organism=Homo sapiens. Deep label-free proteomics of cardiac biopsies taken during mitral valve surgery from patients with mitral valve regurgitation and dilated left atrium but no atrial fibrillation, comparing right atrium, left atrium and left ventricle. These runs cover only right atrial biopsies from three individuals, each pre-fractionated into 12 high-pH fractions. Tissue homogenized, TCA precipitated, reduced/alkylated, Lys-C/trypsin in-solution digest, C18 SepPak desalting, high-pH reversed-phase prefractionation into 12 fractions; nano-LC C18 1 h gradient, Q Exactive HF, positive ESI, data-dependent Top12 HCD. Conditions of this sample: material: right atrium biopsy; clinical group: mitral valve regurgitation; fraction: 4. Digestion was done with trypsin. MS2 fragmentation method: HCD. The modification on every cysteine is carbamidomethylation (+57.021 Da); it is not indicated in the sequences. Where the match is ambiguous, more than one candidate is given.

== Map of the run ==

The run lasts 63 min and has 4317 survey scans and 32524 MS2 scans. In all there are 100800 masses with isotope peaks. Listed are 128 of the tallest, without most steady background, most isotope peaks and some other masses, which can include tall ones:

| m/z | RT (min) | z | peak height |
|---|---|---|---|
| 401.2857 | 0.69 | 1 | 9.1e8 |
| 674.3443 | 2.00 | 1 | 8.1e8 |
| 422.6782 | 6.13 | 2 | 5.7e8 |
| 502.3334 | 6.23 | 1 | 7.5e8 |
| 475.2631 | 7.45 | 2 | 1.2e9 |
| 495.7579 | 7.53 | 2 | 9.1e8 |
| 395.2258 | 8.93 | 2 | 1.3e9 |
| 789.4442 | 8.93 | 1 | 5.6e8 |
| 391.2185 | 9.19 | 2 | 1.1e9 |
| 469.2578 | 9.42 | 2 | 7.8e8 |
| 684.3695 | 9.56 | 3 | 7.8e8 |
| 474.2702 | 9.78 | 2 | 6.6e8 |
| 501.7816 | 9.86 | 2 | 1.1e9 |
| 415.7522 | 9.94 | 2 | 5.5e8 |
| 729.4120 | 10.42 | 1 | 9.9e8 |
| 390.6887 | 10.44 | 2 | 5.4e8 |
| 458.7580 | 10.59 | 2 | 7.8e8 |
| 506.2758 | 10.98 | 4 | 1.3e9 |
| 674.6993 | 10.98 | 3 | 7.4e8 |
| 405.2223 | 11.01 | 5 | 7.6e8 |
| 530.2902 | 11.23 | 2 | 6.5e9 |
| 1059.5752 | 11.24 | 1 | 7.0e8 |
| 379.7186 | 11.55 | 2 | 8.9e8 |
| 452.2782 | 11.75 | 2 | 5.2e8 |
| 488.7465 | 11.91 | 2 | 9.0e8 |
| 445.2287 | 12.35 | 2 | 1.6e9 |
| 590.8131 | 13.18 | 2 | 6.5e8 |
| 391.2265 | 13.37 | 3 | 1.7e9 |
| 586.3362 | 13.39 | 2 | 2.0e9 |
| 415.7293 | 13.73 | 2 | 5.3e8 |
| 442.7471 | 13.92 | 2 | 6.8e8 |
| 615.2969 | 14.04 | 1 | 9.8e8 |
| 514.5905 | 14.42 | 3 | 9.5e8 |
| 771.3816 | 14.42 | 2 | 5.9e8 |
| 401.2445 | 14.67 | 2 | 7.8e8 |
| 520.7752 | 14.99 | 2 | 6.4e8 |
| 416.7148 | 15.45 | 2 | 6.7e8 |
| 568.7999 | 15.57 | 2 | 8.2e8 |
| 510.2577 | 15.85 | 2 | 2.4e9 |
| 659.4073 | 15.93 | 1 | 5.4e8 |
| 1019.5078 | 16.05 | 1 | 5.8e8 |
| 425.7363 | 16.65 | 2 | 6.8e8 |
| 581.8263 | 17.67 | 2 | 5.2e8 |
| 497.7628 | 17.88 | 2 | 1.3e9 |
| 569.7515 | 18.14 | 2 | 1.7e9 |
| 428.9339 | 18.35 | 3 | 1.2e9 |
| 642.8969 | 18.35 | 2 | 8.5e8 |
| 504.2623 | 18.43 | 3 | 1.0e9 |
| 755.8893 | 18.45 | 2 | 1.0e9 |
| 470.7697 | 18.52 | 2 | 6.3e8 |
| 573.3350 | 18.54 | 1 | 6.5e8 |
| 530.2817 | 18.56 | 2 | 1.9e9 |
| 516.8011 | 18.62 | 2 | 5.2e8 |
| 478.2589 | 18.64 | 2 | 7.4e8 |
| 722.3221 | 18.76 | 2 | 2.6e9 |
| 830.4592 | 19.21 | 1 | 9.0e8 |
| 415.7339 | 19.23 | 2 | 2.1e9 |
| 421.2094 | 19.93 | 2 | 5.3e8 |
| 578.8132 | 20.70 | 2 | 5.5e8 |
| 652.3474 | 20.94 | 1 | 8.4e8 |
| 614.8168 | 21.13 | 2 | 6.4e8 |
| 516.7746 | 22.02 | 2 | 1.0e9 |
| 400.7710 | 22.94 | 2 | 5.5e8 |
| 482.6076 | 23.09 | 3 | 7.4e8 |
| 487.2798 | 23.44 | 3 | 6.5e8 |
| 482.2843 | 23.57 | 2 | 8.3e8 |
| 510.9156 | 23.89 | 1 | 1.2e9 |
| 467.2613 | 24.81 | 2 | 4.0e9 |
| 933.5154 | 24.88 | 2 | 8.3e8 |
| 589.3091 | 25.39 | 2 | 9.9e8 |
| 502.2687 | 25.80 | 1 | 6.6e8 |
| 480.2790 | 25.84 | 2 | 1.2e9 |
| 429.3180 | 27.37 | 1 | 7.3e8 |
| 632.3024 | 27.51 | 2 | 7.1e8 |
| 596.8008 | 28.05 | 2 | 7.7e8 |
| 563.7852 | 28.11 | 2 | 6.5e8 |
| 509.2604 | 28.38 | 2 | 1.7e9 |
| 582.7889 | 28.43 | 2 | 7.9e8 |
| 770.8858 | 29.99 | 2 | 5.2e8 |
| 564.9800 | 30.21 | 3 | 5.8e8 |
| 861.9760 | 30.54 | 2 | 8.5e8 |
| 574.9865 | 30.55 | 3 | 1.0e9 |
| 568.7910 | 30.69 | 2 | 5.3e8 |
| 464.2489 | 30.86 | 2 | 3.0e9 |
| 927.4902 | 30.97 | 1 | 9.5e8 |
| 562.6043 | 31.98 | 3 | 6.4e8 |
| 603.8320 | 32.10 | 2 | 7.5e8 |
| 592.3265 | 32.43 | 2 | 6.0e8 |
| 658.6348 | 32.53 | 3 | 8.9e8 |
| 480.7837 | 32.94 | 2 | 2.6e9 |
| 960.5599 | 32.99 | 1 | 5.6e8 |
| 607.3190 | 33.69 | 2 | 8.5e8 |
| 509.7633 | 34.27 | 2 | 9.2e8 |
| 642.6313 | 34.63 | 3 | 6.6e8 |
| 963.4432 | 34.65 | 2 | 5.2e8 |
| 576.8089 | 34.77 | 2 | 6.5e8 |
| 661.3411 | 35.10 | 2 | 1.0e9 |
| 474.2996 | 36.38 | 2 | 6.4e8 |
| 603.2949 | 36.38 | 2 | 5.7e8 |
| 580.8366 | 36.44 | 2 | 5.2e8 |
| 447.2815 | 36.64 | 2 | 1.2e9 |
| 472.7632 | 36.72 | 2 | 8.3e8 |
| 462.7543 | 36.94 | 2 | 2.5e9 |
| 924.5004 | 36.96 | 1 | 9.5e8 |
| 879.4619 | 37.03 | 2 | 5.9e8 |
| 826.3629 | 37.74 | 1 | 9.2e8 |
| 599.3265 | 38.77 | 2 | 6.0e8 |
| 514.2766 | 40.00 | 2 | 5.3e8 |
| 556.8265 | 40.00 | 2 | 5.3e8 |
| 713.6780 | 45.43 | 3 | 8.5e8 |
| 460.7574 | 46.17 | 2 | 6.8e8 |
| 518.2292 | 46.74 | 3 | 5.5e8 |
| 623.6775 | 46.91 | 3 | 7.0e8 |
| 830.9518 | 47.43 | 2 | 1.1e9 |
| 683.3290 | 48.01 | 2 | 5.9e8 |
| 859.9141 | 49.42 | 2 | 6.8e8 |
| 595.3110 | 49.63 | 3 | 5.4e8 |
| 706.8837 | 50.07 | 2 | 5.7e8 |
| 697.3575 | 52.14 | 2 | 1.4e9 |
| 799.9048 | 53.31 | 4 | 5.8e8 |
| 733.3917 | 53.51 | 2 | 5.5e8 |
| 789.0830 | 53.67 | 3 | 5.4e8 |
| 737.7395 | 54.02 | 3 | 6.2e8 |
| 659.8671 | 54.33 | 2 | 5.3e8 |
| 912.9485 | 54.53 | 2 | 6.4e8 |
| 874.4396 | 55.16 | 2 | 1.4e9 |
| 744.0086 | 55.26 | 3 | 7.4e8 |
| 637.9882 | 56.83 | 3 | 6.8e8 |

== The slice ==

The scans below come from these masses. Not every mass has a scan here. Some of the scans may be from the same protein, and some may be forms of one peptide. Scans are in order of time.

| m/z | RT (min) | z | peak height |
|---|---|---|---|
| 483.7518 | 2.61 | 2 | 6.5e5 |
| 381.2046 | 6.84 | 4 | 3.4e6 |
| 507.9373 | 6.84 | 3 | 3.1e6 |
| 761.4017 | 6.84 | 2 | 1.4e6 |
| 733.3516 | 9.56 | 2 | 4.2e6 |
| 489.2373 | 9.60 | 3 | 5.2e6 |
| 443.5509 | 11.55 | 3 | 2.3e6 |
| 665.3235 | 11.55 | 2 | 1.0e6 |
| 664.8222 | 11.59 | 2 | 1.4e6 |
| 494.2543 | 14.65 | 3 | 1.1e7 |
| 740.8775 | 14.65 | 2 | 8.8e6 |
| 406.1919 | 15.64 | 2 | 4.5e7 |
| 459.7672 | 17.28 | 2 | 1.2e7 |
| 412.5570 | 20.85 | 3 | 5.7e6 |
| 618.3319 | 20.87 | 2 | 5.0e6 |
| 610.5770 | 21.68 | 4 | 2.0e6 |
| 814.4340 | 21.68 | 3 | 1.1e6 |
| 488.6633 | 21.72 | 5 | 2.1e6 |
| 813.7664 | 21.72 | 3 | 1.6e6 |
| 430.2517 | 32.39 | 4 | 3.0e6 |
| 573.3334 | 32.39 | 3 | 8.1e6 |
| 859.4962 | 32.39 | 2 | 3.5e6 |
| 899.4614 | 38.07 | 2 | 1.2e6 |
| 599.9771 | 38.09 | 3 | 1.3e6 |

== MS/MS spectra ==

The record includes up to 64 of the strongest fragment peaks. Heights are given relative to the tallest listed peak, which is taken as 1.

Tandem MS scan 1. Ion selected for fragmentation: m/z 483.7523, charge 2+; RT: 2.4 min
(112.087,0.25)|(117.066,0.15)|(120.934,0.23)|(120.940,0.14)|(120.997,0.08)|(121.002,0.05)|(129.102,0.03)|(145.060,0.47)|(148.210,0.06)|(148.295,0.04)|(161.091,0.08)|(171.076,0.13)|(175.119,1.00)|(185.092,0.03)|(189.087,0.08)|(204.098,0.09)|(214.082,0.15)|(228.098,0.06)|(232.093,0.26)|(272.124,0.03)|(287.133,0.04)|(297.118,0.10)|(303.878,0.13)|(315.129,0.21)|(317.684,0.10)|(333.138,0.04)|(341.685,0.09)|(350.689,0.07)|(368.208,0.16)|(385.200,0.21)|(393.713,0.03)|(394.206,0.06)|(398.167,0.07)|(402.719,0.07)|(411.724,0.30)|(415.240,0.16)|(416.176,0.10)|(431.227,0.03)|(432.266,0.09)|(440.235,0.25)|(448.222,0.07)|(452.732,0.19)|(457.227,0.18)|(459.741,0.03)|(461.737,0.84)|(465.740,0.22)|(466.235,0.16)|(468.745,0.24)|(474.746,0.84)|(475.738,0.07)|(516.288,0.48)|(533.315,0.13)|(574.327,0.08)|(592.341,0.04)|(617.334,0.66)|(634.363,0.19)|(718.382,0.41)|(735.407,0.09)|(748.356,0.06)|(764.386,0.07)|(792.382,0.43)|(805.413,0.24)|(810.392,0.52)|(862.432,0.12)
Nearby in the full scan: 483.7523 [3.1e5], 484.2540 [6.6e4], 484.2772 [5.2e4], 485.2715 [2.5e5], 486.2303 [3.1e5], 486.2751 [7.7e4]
Top hit: SGSTTTTRR
Posterior probability: 0.99
Peak identities:
- Imm-R-NH3, 112.087
- a(2), 117.066
- b(2), 145.060
- internal ST-CO, 161.091
- internal ST-H2O, 171.076
- y(1), 175.119
- internal ST, 189.087
- a(3), 204.098
- b(3)-H2O, 214.082
- b(3), 232.093
- b(4)-H2O, 315.129
- y(5)^2, 317.684
- b(4), 333.138
- y(6)^2, 368.208
- y(7)-H2O^2, 402.719
- y(7)^2, 411.724
- y(3)-NH3, 415.240
- b(5)-H2O, 416.176
- y(8)-H2O^2, 431.227
- y(3), 432.266
- y(8)^2, 440.235
- precursor-H2O^2, 474.746
- y(4)-NH3, 516.288
- y(4), 533.315
- y(5)-NH3, 617.334
- y(5), 634.363
- y(6)-NH3, 718.382
- y(6), 735.407
- a(8), 764.386
- b(8), 792.382
- y(7)-NH3, 805.413
- y(8)-NH3, 862.432

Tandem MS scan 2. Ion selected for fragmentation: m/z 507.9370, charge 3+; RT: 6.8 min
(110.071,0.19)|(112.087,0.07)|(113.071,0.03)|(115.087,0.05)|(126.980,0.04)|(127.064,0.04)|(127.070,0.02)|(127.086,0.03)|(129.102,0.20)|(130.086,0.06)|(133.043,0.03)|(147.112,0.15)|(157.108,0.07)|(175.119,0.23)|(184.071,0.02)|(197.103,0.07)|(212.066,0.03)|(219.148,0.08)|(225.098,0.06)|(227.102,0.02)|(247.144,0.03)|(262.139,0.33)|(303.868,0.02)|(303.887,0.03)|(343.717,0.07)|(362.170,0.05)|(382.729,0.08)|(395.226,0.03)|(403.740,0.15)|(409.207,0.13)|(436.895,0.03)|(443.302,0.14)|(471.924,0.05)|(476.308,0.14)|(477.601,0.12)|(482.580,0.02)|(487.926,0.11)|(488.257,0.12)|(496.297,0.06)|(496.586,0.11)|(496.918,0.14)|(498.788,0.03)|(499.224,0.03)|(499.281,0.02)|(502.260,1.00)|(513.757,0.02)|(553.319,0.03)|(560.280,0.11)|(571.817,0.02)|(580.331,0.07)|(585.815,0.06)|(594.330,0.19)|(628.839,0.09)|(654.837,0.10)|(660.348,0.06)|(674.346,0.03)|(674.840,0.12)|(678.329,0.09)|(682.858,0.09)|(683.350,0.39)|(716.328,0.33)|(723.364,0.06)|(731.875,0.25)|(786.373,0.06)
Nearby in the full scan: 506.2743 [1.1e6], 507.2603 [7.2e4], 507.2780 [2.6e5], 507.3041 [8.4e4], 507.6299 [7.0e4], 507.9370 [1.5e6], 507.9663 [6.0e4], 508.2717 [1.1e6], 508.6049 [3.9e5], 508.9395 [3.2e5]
Top hit: RGPGKGPRPFHCR
Posterior probability: 0.99
Peak identities:
- Imm-H, 110.071
- Imm-R-NH3, 112.087
- Imm-C(cam), 133.043
- y(1)-H2O, 157.108
- y(1), 175.119
- b(2)-NH3, 197.103
- b(8)-NH3^2, 395.226
- b(8)^2, 403.740
- y(11)^3, 436.895
- b(5), 496.297
- precursor-NH3^3, 502.260
- y(8)^2, 513.757
- b(6), 553.319
- b(11)-NH3^2, 585.815
- b(11)^2, 594.330
- y(11)^2, 654.837
- b(12)^2, 674.346
- y(12)-NH3^2, 674.840
- y(12)^2, 683.350
- y(5), 716.328

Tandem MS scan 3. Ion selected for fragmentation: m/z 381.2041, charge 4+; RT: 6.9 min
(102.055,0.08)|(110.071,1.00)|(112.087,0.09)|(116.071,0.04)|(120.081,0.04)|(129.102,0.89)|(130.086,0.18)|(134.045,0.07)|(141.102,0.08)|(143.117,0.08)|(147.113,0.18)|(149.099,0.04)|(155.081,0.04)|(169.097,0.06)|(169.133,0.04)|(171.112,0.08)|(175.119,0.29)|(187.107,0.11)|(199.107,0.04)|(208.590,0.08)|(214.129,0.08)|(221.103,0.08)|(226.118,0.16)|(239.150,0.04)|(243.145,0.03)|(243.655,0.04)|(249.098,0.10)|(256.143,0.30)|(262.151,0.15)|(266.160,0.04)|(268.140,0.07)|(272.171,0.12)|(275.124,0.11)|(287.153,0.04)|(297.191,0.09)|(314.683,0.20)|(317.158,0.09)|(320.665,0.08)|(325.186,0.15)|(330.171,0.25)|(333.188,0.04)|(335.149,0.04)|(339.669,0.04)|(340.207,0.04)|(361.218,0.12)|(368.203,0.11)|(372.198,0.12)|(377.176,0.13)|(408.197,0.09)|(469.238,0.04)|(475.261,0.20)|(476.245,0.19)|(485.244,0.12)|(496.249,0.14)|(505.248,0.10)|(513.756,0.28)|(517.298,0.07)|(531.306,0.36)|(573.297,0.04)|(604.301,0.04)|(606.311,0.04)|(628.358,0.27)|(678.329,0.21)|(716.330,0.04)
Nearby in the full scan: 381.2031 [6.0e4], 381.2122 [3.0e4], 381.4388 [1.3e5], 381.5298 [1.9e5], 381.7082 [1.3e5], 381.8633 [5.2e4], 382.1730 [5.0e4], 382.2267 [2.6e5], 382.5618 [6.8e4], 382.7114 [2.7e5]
The same neutral mass as scan 2, at another charge and at about the same time. The peaks in common include scan 2's y(1), y(5) and y(8)^2.
Top hit: RGPGKGPRPFHCR
Posterior probability: 0.99
Peak identities:
- Imm-H, 110.071
- Imm-R-NH3, 112.087
- Imm-F, 120.081
- y(1), 175.119
- b(2), 214.129
- internal GKG, 243.145
- y(2), 335.149
- a(4), 340.207
- b(4), 368.203
- y(7)^2, 485.244
- y(8)^2, 513.756
- y(10)^2, 606.311
- y(5), 716.330

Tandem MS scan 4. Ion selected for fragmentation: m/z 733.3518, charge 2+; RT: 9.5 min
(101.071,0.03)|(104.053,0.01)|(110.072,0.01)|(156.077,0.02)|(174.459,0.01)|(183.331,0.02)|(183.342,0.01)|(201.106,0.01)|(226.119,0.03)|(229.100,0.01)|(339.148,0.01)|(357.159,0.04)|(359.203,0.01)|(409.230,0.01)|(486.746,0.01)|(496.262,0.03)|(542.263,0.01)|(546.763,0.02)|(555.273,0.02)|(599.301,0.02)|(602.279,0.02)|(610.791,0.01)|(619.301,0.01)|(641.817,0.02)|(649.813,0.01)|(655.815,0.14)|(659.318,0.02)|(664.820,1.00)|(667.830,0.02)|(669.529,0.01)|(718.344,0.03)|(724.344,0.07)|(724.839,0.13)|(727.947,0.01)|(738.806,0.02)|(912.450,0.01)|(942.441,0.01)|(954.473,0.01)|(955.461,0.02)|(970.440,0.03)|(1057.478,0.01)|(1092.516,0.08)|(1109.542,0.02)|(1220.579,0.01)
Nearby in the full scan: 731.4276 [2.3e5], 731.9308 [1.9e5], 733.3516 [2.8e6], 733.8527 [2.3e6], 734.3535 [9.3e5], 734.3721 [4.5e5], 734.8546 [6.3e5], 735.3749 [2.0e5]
Top hit: MPQPSSGRESPRH
Posterior probability: 0.99
Peak identities:
- Imm-Q, 101.071
- Imm-M, 104.053
- Imm-H, 110.072
- y(1), 156.077
- a(2), 201.106
- b(2), 229.100
- b(3)-H2O, 339.148
- b(3), 357.159
- y(3), 409.230
- y(4), 496.262
- y(10)-NH3^2, 546.763
- y(10)^2, 555.273
- y(11)-NH3^2, 610.791
- y(11)^2, 619.301
- b(12)^2, 655.815
- y(12)-NH3^2, 659.318
- y(12)^2, 667.830
- precursor-H2O^2, 724.344
- precursor-NH3^2, 724.839
- a(9), 942.441
- b(9), 970.440
- b(10), 1057.478
- y(10)-NH3, 1092.516
- y(10), 1109.542
- y(11)-NH3, 1220.579

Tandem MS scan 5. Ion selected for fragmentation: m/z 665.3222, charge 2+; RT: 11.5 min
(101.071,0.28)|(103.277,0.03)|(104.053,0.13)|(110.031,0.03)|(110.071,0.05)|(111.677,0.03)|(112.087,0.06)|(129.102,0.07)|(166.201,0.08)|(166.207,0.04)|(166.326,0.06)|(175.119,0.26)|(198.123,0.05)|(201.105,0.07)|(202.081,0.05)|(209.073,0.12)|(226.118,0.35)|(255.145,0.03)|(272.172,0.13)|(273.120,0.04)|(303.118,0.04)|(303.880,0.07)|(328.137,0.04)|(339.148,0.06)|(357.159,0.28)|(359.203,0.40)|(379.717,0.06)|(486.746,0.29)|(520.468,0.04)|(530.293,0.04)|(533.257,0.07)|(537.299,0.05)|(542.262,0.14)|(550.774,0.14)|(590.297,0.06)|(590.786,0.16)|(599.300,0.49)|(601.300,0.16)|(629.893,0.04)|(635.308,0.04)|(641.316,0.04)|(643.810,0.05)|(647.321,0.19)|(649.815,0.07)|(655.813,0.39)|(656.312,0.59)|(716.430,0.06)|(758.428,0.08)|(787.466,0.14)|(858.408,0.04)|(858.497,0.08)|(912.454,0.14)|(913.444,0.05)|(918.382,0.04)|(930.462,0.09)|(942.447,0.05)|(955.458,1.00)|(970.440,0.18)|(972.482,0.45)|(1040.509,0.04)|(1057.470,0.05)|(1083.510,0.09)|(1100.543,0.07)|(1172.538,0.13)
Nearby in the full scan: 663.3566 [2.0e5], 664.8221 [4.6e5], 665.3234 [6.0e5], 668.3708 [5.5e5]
Top hit: MPQPSSGRESPR picked at isotope +1
Posterior probability: 0.99
Peak identities:
- Imm-Q, 101.071
- Imm-M, 104.053
- Imm-R-NH3, 112.087
- y(1), 175.119
- internal PQ-CO, 198.123
- a(2), 201.105
- internal PQ, 226.118
- y(2)-NH3, 255.145
- y(2), 272.172
- b(3)-H2O, 339.148
- b(3), 357.159
- y(3), 359.203
- y(9)^2, 486.746
- y(10)-NH3^2, 542.262
- y(10)^2, 550.774
- y(11)-H2O^2, 590.297
- y(11)-NH3^2, 590.786
- y(11)^2, 599.300
- precursor-H2O^2, 655.813
- precursor-NH3^2, 656.312
- y(8)-NH3, 858.408
- a(9), 942.447
- y(9)-NH3, 955.458
- b(9), 970.440
- y(9), 972.482
- b(10), 1057.470
- y(10)-NH3, 1083.510
- y(10), 1100.543

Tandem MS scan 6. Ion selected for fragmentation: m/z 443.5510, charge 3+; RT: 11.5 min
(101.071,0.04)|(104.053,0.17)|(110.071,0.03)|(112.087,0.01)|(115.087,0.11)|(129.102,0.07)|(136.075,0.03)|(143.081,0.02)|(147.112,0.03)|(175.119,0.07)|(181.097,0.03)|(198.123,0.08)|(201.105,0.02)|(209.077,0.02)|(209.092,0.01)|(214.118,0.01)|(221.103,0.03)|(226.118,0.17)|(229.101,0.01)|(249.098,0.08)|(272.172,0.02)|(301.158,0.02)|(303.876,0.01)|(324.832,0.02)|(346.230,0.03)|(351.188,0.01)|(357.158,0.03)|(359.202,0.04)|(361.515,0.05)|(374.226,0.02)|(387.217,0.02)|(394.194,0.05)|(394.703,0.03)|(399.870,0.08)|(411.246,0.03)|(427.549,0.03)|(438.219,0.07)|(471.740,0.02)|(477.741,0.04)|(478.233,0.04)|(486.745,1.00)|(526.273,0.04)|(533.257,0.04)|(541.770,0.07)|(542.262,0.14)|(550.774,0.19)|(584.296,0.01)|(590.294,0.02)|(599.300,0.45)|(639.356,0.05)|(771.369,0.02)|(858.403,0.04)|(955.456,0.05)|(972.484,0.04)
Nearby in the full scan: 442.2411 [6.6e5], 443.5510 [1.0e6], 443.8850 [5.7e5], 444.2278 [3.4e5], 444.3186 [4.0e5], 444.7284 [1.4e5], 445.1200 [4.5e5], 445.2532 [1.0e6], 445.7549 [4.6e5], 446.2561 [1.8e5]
Relative to scan 4, the neutral mass is about 137.06 Da lighter. Recurring here: scan 4's b(2) and b(3). Moved by the same mass, divided by the ion's charge: scan 4's y(3) to 272.172 (y(2) here), y(4) to 359.202 (y(3) here), y(10) to 972.484 (y(9) here), y(10)^2 to 486.745 (y(9)^2 here), y(11)^2 to 550.774 (y(10)^2 here).
Top hit: MPQPSSGRESPR
Posterior probability: 0.99
Peak identities:
- Imm-Q, 101.071
- Imm-M, 104.053
- Imm-R-NH3, 112.087
- y(1), 175.119
- internal PQ-CO, 198.123
- a(2), 201.105
- internal PQ, 226.118
- b(2), 229.101
- y(2), 272.172
- y(9)^3, 324.832
- y(6)^2, 351.188
- b(3), 357.158
- y(3), 359.202
- y(7)^2, 394.703
- y(11)^3, 399.870
- y(8)^2, 438.219
- y(9)-H2O^2, 477.741
- y(9)-NH3^2, 478.233
- y(9)^2, 486.745
- y(10)-H2O^2, 541.770
- y(10)-NH3^2, 542.262
- y(10)^2, 550.774
- y(11)-H2O^2, 590.294
- y(11)^2, 599.300
- y(7)-NH3, 771.369
- y(8)-NH3, 858.403
- y(9)-NH3, 955.456
- y(9), 972.484

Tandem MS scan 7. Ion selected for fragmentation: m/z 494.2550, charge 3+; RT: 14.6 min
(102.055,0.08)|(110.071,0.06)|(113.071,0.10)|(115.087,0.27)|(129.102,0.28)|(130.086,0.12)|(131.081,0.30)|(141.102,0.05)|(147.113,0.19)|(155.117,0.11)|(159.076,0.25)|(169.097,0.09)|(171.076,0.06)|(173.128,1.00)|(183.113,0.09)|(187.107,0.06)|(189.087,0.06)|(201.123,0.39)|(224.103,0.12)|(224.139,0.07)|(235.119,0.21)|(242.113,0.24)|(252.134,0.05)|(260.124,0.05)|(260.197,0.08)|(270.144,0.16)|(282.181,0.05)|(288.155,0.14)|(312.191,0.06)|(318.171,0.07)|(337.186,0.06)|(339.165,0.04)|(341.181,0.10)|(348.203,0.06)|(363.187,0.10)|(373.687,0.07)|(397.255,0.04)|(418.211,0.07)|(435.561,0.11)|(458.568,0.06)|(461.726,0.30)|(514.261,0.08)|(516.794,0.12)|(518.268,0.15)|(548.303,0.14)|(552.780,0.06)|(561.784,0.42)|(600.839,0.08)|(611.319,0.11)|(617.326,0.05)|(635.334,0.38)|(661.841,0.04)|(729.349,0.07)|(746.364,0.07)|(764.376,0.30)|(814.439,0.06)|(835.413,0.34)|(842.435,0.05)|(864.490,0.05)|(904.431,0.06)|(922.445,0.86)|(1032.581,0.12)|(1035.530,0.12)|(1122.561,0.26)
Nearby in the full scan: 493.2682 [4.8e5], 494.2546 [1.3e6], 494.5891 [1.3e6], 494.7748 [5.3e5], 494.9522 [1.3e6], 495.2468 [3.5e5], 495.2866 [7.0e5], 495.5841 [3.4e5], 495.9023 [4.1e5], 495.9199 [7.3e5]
Top hit: ASTVSLSAESGKSEK
Posterior probability: 0.99
Peak identities:
- Imm-E, 102.055
- y(1)-H2O, 129.102
- y(1)-NH3, 130.086
- a(2), 131.081
- y(1), 147.113
- b(2), 159.076
- internal VS-H2O, 169.097
- internal ST-H2O, 171.076
- internal TV-CO, 173.128
- internal TV-H2O, 183.113
- internal VS, 187.107
- internal ST, 189.087
- internal TV, 201.123
- b(3)-H2O, 242.113
- b(3), 260.124
- internal STV-H2O, 270.144
- internal STV, 288.155
- y(6)^2, 318.171
- b(4)-H2O, 341.181
- y(3), 363.187
- y(7)-H2O^2, 373.687
- y(8)^2, 418.211
- y(9)^2, 461.726
- y(10)^2, 518.268
- y(5), 548.303
- y(11)-H2O^2, 552.780
- y(11)^2, 561.784
- y(12)^2, 611.319
- y(6)-H2O, 617.326
- y(6), 635.334
- y(13)^2, 661.841
- y(7)-H2O, 746.364
- y(7), 764.376
- y(8), 835.413
- y(9)-H2O, 904.431
- y(9), 922.445
- y(10), 1035.530
- y(11), 1122.561

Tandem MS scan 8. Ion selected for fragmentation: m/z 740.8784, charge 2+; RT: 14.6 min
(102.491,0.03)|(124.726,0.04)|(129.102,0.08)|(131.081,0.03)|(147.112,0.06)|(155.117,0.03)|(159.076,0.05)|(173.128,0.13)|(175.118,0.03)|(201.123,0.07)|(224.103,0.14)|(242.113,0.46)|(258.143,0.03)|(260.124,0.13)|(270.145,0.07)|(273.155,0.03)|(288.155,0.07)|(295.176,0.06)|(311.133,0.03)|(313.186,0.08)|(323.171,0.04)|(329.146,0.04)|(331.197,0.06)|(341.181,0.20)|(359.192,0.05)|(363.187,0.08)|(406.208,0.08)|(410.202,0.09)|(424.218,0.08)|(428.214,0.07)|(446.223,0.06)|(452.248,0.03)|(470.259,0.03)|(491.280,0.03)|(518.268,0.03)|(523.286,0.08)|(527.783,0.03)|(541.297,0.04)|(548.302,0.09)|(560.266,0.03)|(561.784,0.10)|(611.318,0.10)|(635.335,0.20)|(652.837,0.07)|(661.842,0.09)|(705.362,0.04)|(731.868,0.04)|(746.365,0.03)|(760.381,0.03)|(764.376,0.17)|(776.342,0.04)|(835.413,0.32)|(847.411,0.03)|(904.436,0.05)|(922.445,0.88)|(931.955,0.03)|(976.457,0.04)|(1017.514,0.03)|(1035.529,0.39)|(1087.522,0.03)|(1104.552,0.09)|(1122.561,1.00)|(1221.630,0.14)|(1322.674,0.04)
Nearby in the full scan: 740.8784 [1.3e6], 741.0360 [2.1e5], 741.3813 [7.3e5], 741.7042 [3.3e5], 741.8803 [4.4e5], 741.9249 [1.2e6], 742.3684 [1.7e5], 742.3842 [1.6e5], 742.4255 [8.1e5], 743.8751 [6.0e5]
The same neutral mass as scan 7, at another charge and at about the same time. The peaks in common include that scan's y(8), y(9), y(10), y(10)^2, y(11), y(11)^2, y(12)^2 and y(13)^2.
Top hit: ASTVSLSAESGKSEK
Posterior probability: 0.99
Peak identities:
- y(1)-H2O, 129.102
- a(2), 131.081
- y(1), 147.112
- b(2), 159.076
- internal TV-CO, 173.128
- internal TV, 201.123
- b(3)-H2O, 242.113
- y(2)-H2O, 258.143
- b(3), 260.124
- internal STV-H2O, 270.145
- internal SGK, 273.155
- internal STV, 288.155
- a(4), 331.197
- b(4)-H2O, 341.181
- b(4), 359.192
- y(3), 363.187
- b(5)-H2O, 428.214
- b(5), 446.223
- y(4), 491.280
- y(10)^2, 518.268
- b(6)-H2O, 541.297
- y(5), 548.302
- y(11)^2, 561.784
- y(12)^2, 611.318
- y(6), 635.335
- y(13)-H2O^2, 652.837
- y(13)^2, 661.842
- y(14)^2, 705.362
- precursor-H2O^2, 731.868
- y(7)-H2O, 746.365
- y(7), 764.376
- y(8), 835.413
- y(9)-H2O, 904.436
- y(9), 922.445
- y(10)-H2O, 1017.514
- y(10), 1035.529
- y(11)-H2O, 1104.552
- y(11), 1122.561
- y(12), 1221.630
- y(13), 1322.674

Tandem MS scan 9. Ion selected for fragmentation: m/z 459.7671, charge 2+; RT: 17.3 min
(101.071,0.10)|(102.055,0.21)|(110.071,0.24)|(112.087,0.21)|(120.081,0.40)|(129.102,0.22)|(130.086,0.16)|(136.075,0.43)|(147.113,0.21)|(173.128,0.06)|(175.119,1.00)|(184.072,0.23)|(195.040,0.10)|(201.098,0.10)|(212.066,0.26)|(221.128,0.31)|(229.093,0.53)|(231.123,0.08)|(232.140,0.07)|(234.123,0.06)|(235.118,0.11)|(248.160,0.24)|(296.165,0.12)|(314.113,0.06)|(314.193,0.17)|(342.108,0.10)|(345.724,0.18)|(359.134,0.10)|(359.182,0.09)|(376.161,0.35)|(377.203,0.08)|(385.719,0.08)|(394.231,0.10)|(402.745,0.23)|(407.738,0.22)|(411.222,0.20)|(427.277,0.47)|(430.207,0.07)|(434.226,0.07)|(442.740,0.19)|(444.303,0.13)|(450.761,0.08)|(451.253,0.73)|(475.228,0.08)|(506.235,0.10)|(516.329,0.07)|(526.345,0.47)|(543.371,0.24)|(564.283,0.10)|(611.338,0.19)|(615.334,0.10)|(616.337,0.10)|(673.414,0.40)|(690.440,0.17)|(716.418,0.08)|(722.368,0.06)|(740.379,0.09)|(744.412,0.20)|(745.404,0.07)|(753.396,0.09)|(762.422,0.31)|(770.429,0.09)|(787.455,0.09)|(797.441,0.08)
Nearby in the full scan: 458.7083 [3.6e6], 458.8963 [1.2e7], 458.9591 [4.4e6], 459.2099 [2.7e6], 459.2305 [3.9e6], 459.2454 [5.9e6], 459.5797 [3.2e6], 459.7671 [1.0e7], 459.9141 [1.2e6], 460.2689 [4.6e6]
Top hit: NNFVIRR
Posterior probability: 0.99
Peak identities:
- Imm-R-NH3, 112.087
- Imm-F, 120.081
- y(1), 175.119
- a(2), 201.098
- b(2)-NH3, 212.066
- b(2), 229.093
- y(2)-NH3, 314.193
- y(5)^2, 345.724
- b(3)-NH3, 359.134
- b(3), 376.161
- y(6)-NH3^2, 394.231
- y(6)^2, 402.745
- y(3)-NH3, 427.277
- y(3), 444.303
- precursor-H2O^2, 450.761
- precursor-NH3^2, 451.253
- b(4), 475.228
- internal FVIR, 516.329
- y(4)-NH3, 526.345
- y(4), 543.371
- y(5)-NH3, 673.414
- y(5), 690.440
- a(6), 716.418
- b(6), 744.412
- y(6)-NH3, 787.455

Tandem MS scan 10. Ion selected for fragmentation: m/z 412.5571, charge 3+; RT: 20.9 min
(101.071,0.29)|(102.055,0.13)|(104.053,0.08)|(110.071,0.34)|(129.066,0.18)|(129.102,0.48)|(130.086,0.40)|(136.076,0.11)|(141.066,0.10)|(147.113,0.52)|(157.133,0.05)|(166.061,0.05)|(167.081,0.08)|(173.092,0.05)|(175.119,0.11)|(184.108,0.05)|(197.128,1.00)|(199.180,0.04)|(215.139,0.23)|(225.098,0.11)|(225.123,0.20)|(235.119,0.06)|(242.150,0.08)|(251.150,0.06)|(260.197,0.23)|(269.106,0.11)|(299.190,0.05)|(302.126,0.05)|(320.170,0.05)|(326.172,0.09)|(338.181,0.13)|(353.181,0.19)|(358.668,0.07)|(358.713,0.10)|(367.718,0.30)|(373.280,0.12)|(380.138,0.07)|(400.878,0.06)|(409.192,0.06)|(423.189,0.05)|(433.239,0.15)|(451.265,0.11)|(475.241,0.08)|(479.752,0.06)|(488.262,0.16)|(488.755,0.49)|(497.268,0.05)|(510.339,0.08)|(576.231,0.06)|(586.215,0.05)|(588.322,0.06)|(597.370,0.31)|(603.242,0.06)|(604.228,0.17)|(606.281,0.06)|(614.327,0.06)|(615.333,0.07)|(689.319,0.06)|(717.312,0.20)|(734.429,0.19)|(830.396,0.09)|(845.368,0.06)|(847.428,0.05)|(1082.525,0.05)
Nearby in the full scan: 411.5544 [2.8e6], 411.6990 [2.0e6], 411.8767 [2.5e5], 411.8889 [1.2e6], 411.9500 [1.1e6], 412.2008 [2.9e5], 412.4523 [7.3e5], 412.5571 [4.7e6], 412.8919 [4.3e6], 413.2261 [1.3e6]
Top hit: ELQMHSHLLK
Posterior probability: 0.99
Peak identities:
- Imm-Q, 101.071
- a(1), 102.055
- Imm-M, 104.053
- Imm-H, 110.071
- y(1)-H2O, 129.102
- y(1)-NH3, 130.086
- y(1), 147.113
- a(2), 215.139
- internal HS, 225.098
- b(2)-H2O, 225.123
- internal LQ, 242.150
- internal HL, 251.150
- y(2), 260.197
- internal MH, 269.106
- y(5)^2, 299.190
- internal SHL-H2O, 320.170
- internal SHL, 338.181
- b(3)-H2O, 353.181
- y(6)-H2O^2, 358.713
- y(6)^2, 367.718
- y(3), 373.280
- b(7)-H2O^2, 423.189
- y(7)^2, 433.239
- internal SHLL, 451.265
- internal HSHL, 475.241
- y(8)-H2O^2, 488.262
- y(8)-NH3^2, 488.755
- y(8)^2, 497.268
- y(4), 510.339
- y(5), 597.370
- y(6), 734.429
- b(7)-H2O, 845.368

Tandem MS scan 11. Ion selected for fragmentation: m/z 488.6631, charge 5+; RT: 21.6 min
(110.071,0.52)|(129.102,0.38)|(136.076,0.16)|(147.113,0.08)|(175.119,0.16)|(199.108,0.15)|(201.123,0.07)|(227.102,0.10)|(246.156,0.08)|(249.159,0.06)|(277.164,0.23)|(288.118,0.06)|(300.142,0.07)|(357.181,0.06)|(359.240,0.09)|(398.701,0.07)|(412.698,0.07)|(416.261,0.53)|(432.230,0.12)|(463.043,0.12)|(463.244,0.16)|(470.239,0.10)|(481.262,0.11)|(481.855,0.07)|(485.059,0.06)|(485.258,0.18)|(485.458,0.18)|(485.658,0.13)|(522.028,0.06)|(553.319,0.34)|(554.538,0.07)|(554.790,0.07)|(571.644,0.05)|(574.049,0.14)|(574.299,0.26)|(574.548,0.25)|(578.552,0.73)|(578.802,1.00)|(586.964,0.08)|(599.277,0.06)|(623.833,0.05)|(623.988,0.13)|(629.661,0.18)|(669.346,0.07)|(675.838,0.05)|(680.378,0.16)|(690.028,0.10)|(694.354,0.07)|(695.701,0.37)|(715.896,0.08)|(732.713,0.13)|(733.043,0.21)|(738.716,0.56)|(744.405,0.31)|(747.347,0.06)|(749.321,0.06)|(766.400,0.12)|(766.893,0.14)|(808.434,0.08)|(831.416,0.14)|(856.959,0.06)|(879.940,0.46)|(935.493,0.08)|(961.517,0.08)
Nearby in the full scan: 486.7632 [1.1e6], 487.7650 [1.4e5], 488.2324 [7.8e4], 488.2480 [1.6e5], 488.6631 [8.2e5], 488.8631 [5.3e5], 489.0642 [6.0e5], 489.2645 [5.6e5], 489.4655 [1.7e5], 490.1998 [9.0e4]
Top hit: KPESREPQGALERPPVDHGLAR
Posterior probability: 0.99
Peak identities:
- Imm-H, 110.071
- y(1), 175.119
- internal PE-CO, 199.108
- internal PE, 227.102
- y(2), 246.156
- y(5)^2, 277.164
- y(3), 359.240
- y(4), 416.261
- y(21)^5, 463.043
- y(21)^5 iso1, 463.244
- y(9)^2, 481.262
- precursor-H2O^5, 485.059
- precursor-NH3^5, 485.258
- precursor-NH3^5 iso1, 485.458
- precursor-NH3^5 iso2, 485.658
- y(5), 553.319
- y(16)^3, 571.644
- internal PESRE, 599.277
- y(11)^2, 623.833
- b(17)^3, 629.661
- y(12)^2, 680.378
- b(19)^3, 694.354
- y(19)^3, 695.701
- y(13)^2, 715.896
- y(20)^3, 738.716
- y(14)^2, 744.405
- y(15)^2, 808.434
- y(16)^2, 856.959
- y(9), 961.517

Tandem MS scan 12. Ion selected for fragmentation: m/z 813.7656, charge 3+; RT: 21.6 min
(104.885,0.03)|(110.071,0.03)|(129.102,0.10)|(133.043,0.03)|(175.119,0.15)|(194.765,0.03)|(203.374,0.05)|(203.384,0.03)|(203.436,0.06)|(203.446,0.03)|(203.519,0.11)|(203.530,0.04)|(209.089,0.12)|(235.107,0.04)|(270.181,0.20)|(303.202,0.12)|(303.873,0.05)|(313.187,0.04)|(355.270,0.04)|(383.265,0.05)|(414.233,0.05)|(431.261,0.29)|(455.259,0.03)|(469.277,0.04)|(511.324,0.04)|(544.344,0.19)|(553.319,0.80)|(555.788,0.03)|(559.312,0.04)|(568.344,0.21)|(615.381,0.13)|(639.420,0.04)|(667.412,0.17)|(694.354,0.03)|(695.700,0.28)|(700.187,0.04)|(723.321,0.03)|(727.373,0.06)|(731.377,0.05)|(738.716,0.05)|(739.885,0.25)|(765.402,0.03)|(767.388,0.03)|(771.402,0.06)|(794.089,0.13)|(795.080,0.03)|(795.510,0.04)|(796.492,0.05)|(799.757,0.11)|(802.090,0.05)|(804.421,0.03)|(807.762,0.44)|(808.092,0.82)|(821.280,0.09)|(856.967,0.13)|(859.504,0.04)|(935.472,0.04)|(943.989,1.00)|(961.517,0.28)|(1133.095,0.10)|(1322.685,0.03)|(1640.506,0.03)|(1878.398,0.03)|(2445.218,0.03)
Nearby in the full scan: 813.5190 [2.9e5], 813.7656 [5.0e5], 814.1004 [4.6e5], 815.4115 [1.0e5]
Same neutral mass as scan 11, at another charge and at about the same time. The peaks in common include that scan's y(1), y(5), y(9), y(16)^2, y(19)^3 and y(20)^3.
Top hit: KPESREPQGALERPPVDHGLAR
Posterior probability: 0.60
Other possibilities: anything else (0.40)
Peak identities:
- Imm-H, 110.071
- y(1), 175.119
- y(5), 553.319
- y(10)^2, 559.312
- y(19)^3, 695.700
- b(6), 727.373
- b(13)-NH3^2, 731.377
- y(20)^3, 738.716
- b(13)^2, 739.885
- precursor-H2O^3, 807.762
- precursor-NH3^3, 808.092
- y(16)^2, 856.967
- b(8)-NH3, 935.472
- b(17)^2, 943.989
- y(9), 961.517
- b(21)^2, 1133.095
- b(12), 1322.685

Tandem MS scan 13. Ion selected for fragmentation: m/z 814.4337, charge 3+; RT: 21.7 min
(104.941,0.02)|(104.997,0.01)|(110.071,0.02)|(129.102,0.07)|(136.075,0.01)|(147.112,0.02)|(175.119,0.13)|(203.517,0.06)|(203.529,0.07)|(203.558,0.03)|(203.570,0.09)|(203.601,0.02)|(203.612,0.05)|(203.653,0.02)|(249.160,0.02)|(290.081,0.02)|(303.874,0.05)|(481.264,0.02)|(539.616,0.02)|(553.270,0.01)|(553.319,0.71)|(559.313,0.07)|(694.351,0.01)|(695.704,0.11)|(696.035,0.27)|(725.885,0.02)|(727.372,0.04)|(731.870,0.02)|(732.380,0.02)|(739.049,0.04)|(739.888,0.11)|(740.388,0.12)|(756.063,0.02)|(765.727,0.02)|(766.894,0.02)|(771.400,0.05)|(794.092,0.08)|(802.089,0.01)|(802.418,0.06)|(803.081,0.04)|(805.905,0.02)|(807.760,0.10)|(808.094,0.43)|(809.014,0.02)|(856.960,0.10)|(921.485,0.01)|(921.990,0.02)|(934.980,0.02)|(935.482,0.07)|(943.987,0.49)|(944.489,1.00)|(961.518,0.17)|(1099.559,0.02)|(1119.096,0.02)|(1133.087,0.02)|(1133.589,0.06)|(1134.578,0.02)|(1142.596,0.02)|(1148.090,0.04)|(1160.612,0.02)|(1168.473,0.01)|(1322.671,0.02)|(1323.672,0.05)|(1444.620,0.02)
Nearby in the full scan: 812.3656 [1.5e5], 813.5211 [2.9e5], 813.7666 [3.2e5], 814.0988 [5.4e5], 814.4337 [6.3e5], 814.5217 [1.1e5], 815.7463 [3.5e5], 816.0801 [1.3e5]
Top hit: KPESREPQGALERPPVDHGLAR picked at isotope +2
Posterior probability: 0.90
Peak identities:
- Imm-H, 110.071
- y(1), 175.119
- y(9)^2, 481.264
- y(5), 553.319
- y(10)^2, 559.313
- y(19)^3, 695.704
- y(19)^3 iso1, 696.035
- b(6), 727.372
- b(13)^2, 739.888
- b(13)^2 iso1, 740.388
- precursor-H2O^3, 807.760
- precursor-NH3^3, 808.094
- y(16)^2, 856.960
- y(17)^2, 921.485
- y(17)^2 iso1, 921.990
- b(17)-H2O^2, 934.980
- b(17)-NH3^2, 935.482
- b(17)^2, 943.987
- y(9)-NH3, 944.489
- y(9), 961.518
- b(21)^2, 1133.087
- b(21)^2 iso1, 1133.589
- b(12), 1322.671
- b(12) iso1, 1323.672

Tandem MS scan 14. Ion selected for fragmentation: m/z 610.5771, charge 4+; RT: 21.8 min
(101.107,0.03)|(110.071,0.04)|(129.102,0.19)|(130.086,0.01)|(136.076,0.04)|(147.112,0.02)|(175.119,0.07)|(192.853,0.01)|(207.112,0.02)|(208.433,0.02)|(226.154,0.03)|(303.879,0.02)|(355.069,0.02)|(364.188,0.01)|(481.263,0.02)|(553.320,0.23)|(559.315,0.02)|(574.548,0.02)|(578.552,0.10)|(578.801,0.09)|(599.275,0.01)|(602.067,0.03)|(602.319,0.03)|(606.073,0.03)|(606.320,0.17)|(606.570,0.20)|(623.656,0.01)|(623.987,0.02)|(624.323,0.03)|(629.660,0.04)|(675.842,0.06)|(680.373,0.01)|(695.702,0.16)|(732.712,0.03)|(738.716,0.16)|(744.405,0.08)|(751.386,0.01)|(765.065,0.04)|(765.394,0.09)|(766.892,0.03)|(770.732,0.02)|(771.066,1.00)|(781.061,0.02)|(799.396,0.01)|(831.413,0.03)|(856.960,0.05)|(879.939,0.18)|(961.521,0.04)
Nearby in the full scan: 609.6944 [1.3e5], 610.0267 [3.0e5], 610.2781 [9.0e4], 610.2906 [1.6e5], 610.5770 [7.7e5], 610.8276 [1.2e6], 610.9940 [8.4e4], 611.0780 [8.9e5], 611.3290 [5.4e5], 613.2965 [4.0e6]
Same neutral mass as scan 11, at another charge and at about the same time. The peaks in common include scan 11's y(5), y(9), y(9)^2, y(12)^2, y(14)^2, y(16)^2, y(19)^3 and y(20)^3.
Top hit: KPESREPQGALERPPVDHGLAR
Posterior probability: 0.90
Peak identities:
- a(1), 101.107
- Imm-H, 110.071
- y(1), 175.119
- b(2), 226.154
- b(6)^2, 364.188
- y(9)^2, 481.263
- y(5), 553.320
- y(10)^2, 559.315
- y(21)^4, 578.552
- y(21)^4 iso1, 578.801
- internal PESRE, 599.275
- precursor-H2O^4, 606.073
- precursor-NH3^4, 606.320
- precursor-NH3^4 iso1, 606.570
- b(17)^3, 629.660
- y(12)^2, 680.373
- y(19)^3, 695.702
- y(20)^3, 738.716
- y(14)^2, 744.405
- y(21)^3, 771.066
- y(16)^2, 856.960
- y(9), 961.521

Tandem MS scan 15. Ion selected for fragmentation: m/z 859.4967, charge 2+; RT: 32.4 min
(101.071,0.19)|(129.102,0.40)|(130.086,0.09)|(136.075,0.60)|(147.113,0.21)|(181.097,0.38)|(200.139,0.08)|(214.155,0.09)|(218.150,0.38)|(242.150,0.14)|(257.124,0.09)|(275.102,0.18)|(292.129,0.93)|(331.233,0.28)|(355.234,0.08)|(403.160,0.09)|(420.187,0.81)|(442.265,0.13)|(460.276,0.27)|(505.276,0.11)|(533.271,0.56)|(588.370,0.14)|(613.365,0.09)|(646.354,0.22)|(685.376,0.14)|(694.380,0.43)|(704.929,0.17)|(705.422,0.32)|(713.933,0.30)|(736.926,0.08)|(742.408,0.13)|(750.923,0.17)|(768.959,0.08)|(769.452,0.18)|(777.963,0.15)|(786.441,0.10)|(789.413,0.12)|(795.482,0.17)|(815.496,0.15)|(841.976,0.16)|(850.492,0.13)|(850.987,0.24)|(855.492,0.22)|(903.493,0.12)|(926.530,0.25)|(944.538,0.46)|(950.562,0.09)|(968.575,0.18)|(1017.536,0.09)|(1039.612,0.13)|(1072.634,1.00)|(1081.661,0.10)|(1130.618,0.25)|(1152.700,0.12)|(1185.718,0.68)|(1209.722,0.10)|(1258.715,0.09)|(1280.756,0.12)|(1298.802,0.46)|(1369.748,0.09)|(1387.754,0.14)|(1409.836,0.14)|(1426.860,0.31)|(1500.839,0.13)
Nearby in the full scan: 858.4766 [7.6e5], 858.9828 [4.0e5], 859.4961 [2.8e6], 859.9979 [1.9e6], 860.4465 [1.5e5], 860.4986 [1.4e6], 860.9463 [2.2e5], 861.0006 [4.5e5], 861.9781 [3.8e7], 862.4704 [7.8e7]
Top hit: YQQLIKENLKEIAK
Posterior probability: 0.99
Peak identities:
- Imm-Q, 101.071
- y(1)-H2O, 129.102
- y(1)-NH3, 130.086
- Imm-Y, 136.075
- y(1), 147.113
- y(2)-H2O, 200.139
- internal QL-CO, 214.155
- y(2), 218.150
- internal QL, 242.150
- internal QQ, 257.124
- b(2)-NH3, 275.102
- b(2), 292.129
- y(3), 331.233
- internal QLI, 355.234
- b(3)-NH3, 403.160
- b(3), 420.187
- y(4)-H2O, 442.265
- y(4), 460.276
- a(4), 505.276
- b(4), 533.271
- y(5), 588.370
- b(5), 646.354
- b(11)-H2O^2, 685.376
- b(11)^2, 694.380
- y(12)-H2O^2, 704.929
- y(12)-NH3^2, 705.422
- y(12)^2, 713.933
- b(12)-NH3^2, 742.408
- b(12)^2, 750.923
- y(13)-H2O^2, 768.959
- y(13)-NH3^2, 769.452
- y(13)^2, 777.963
- b(13)^2, 786.441
- y(7), 815.496
- precursor-H2O^2, 850.492
- precursor-NH3^2, 850.987
- b(7), 903.493
- y(8)-H2O, 926.530
- y(8), 944.538
- b(8), 1017.536
- y(9), 1072.634
- b(9), 1130.618
- y(10), 1185.718
- b(10), 1258.715
- y(11), 1298.802
- b(11)-H2O, 1369.748
- b(11), 1387.754
- y(12)-NH3, 1409.836
- y(12), 1426.860
- b(12), 1500.839

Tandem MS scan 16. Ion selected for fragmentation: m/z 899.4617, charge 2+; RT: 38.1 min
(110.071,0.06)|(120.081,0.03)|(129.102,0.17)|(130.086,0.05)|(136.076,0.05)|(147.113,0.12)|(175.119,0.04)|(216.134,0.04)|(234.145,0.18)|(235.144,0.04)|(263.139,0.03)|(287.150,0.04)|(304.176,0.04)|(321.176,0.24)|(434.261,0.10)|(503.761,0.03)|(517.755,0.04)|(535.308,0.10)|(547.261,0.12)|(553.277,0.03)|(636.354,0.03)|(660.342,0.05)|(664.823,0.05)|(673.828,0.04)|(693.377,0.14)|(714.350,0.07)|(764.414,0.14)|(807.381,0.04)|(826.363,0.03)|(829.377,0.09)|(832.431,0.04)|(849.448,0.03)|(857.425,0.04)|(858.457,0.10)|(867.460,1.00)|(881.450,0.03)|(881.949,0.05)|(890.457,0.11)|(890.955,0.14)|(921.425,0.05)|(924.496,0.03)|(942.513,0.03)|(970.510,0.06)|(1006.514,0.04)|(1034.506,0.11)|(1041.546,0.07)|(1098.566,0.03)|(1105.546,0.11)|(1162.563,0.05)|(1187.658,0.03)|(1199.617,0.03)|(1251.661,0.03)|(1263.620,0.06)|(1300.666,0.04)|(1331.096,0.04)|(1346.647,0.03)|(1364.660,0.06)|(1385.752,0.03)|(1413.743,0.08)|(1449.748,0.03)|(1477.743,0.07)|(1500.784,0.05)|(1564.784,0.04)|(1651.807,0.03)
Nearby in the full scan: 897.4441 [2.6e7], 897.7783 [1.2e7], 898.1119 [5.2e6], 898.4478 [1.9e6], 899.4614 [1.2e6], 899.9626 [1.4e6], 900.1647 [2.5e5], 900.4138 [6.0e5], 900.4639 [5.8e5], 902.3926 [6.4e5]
Top hit: FRQDLM(ox)NIAGTTLSSK
Posterior probability: 0.99
Peak identities:
- Imm-F, 120.081
- y(1)-H2O, 129.102
- y(1)-NH3, 130.086
- y(1), 147.113
- y(2)-H2O, 216.134
- y(2), 234.145
- b(2)-NH3, 287.150
- b(2), 304.176
- y(3), 321.176
- y(4), 434.261
- b(8)^2, 517.755
- y(5), 535.308
- b(4), 547.261
- b(9)^2, 553.277
- y(6), 636.354
- b(5), 660.342
- b(12)-H2O^2, 673.828
- y(7), 693.377
- y(8), 764.414
- b(6), 807.381
- b(7)-CH4SO, 857.425
- precursor-CH4SO^2, 867.460
- precursor-H2O^2, 890.457
- precursor-NH3^2, 890.955
- b(7), 921.425
- b(8)-CH4SO, 970.510
- a(8), 1006.514
- b(8), 1034.506
- b(9)-CH4SO, 1041.546
- b(10)-CH4SO, 1098.566
- b(9), 1105.546
- b(10), 1162.563
- y(12)-CH4SO, 1187.658
- b(11)-CH4SO, 1199.617
- y(12), 1251.661
- b(11), 1263.620
- b(12)-CH4SO, 1300.666
- b(12)-H2O, 1346.647
- b(12), 1364.660
- b(13)-CH4SO, 1413.743
- a(13), 1449.748
- b(13), 1477.743
- b(14)-CH4SO, 1500.784
- b(14), 1564.784
- b(15), 1651.807

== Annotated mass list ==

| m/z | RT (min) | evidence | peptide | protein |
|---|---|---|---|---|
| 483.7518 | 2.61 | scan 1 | SGSTTTTRR | FGA |
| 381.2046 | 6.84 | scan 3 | RGPGKGPRPFHCR | HRG |
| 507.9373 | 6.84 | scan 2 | RGPGKGPRPFHCR | HRG |
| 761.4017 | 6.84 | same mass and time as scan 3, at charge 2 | RGPGKGPRPFHCR | HRG |
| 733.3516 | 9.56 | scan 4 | MPQPSSGRESPRH | NDUFV3 |
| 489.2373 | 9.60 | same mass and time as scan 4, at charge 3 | MPQPSSGRESPRH | NDUFV3 |
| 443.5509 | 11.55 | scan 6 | MPQPSSGRESPR | NDUFV3 |
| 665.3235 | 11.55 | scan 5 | MPQPSSGRESPR picked at isotope +1 | NDUFV3 |
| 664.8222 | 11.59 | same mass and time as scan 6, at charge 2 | MPQPSSGRESPR | NDUFV3 |
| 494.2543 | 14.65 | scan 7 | ASTVSLSAESGKSEK | NDUFV3 |
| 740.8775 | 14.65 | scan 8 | ASTVSLSAESGKSEK | NDUFV3 |
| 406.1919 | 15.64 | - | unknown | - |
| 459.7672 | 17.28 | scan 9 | NNFVIRR | EFEMP1 |
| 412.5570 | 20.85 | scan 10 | ELQMHSHLLK | DHTKD1 |
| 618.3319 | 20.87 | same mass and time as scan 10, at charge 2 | ELQMHSHLLK | DHTKD1 |
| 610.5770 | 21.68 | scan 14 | KPESREPQGALERPPVDHGLAR | DHTKD1 |
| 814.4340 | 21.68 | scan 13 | KPESREPQGALERPPVDHGLAR picked at isotope +2 | DHTKD1 |
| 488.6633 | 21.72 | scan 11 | KPESREPQGALERPPVDHGLAR | DHTKD1 |
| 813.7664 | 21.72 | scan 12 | KPESREPQGALERPPVDHGLAR (uncertain) | DHTKD1, if the peptide is right |
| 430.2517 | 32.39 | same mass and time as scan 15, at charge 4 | YQQLIKENLKEIAK | ALDH6A1 |
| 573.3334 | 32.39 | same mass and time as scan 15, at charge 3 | YQQLIKENLKEIAK | ALDH6A1 |
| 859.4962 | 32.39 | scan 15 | YQQLIKENLKEIAK | ALDH6A1 |
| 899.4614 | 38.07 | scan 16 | FRQDLM(ox)NIAGTTLSSK | CCT2 |
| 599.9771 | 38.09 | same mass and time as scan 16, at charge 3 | FRQDLM(ox)NIAGTTLSSK | CCT2 |

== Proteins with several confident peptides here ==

- Scans 4, 5, 6, 7 and 8: 3 peptides of NADH dehydrogenase [ubiquinone] flavoprotein 3, mitochondrial (NDUFV3, P56181). These scans cover residues 29-43 and 96-108 of its 108 residues.
- Scans 10, 11, 13 and 14: 2 peptides of 2-oxoadipate dehydrogenase complex component E1 (DHTKD1, Q96HY7). These scans cover residues 37-58 and 544-553 of its 919 residues. Scan 12 may belong here too.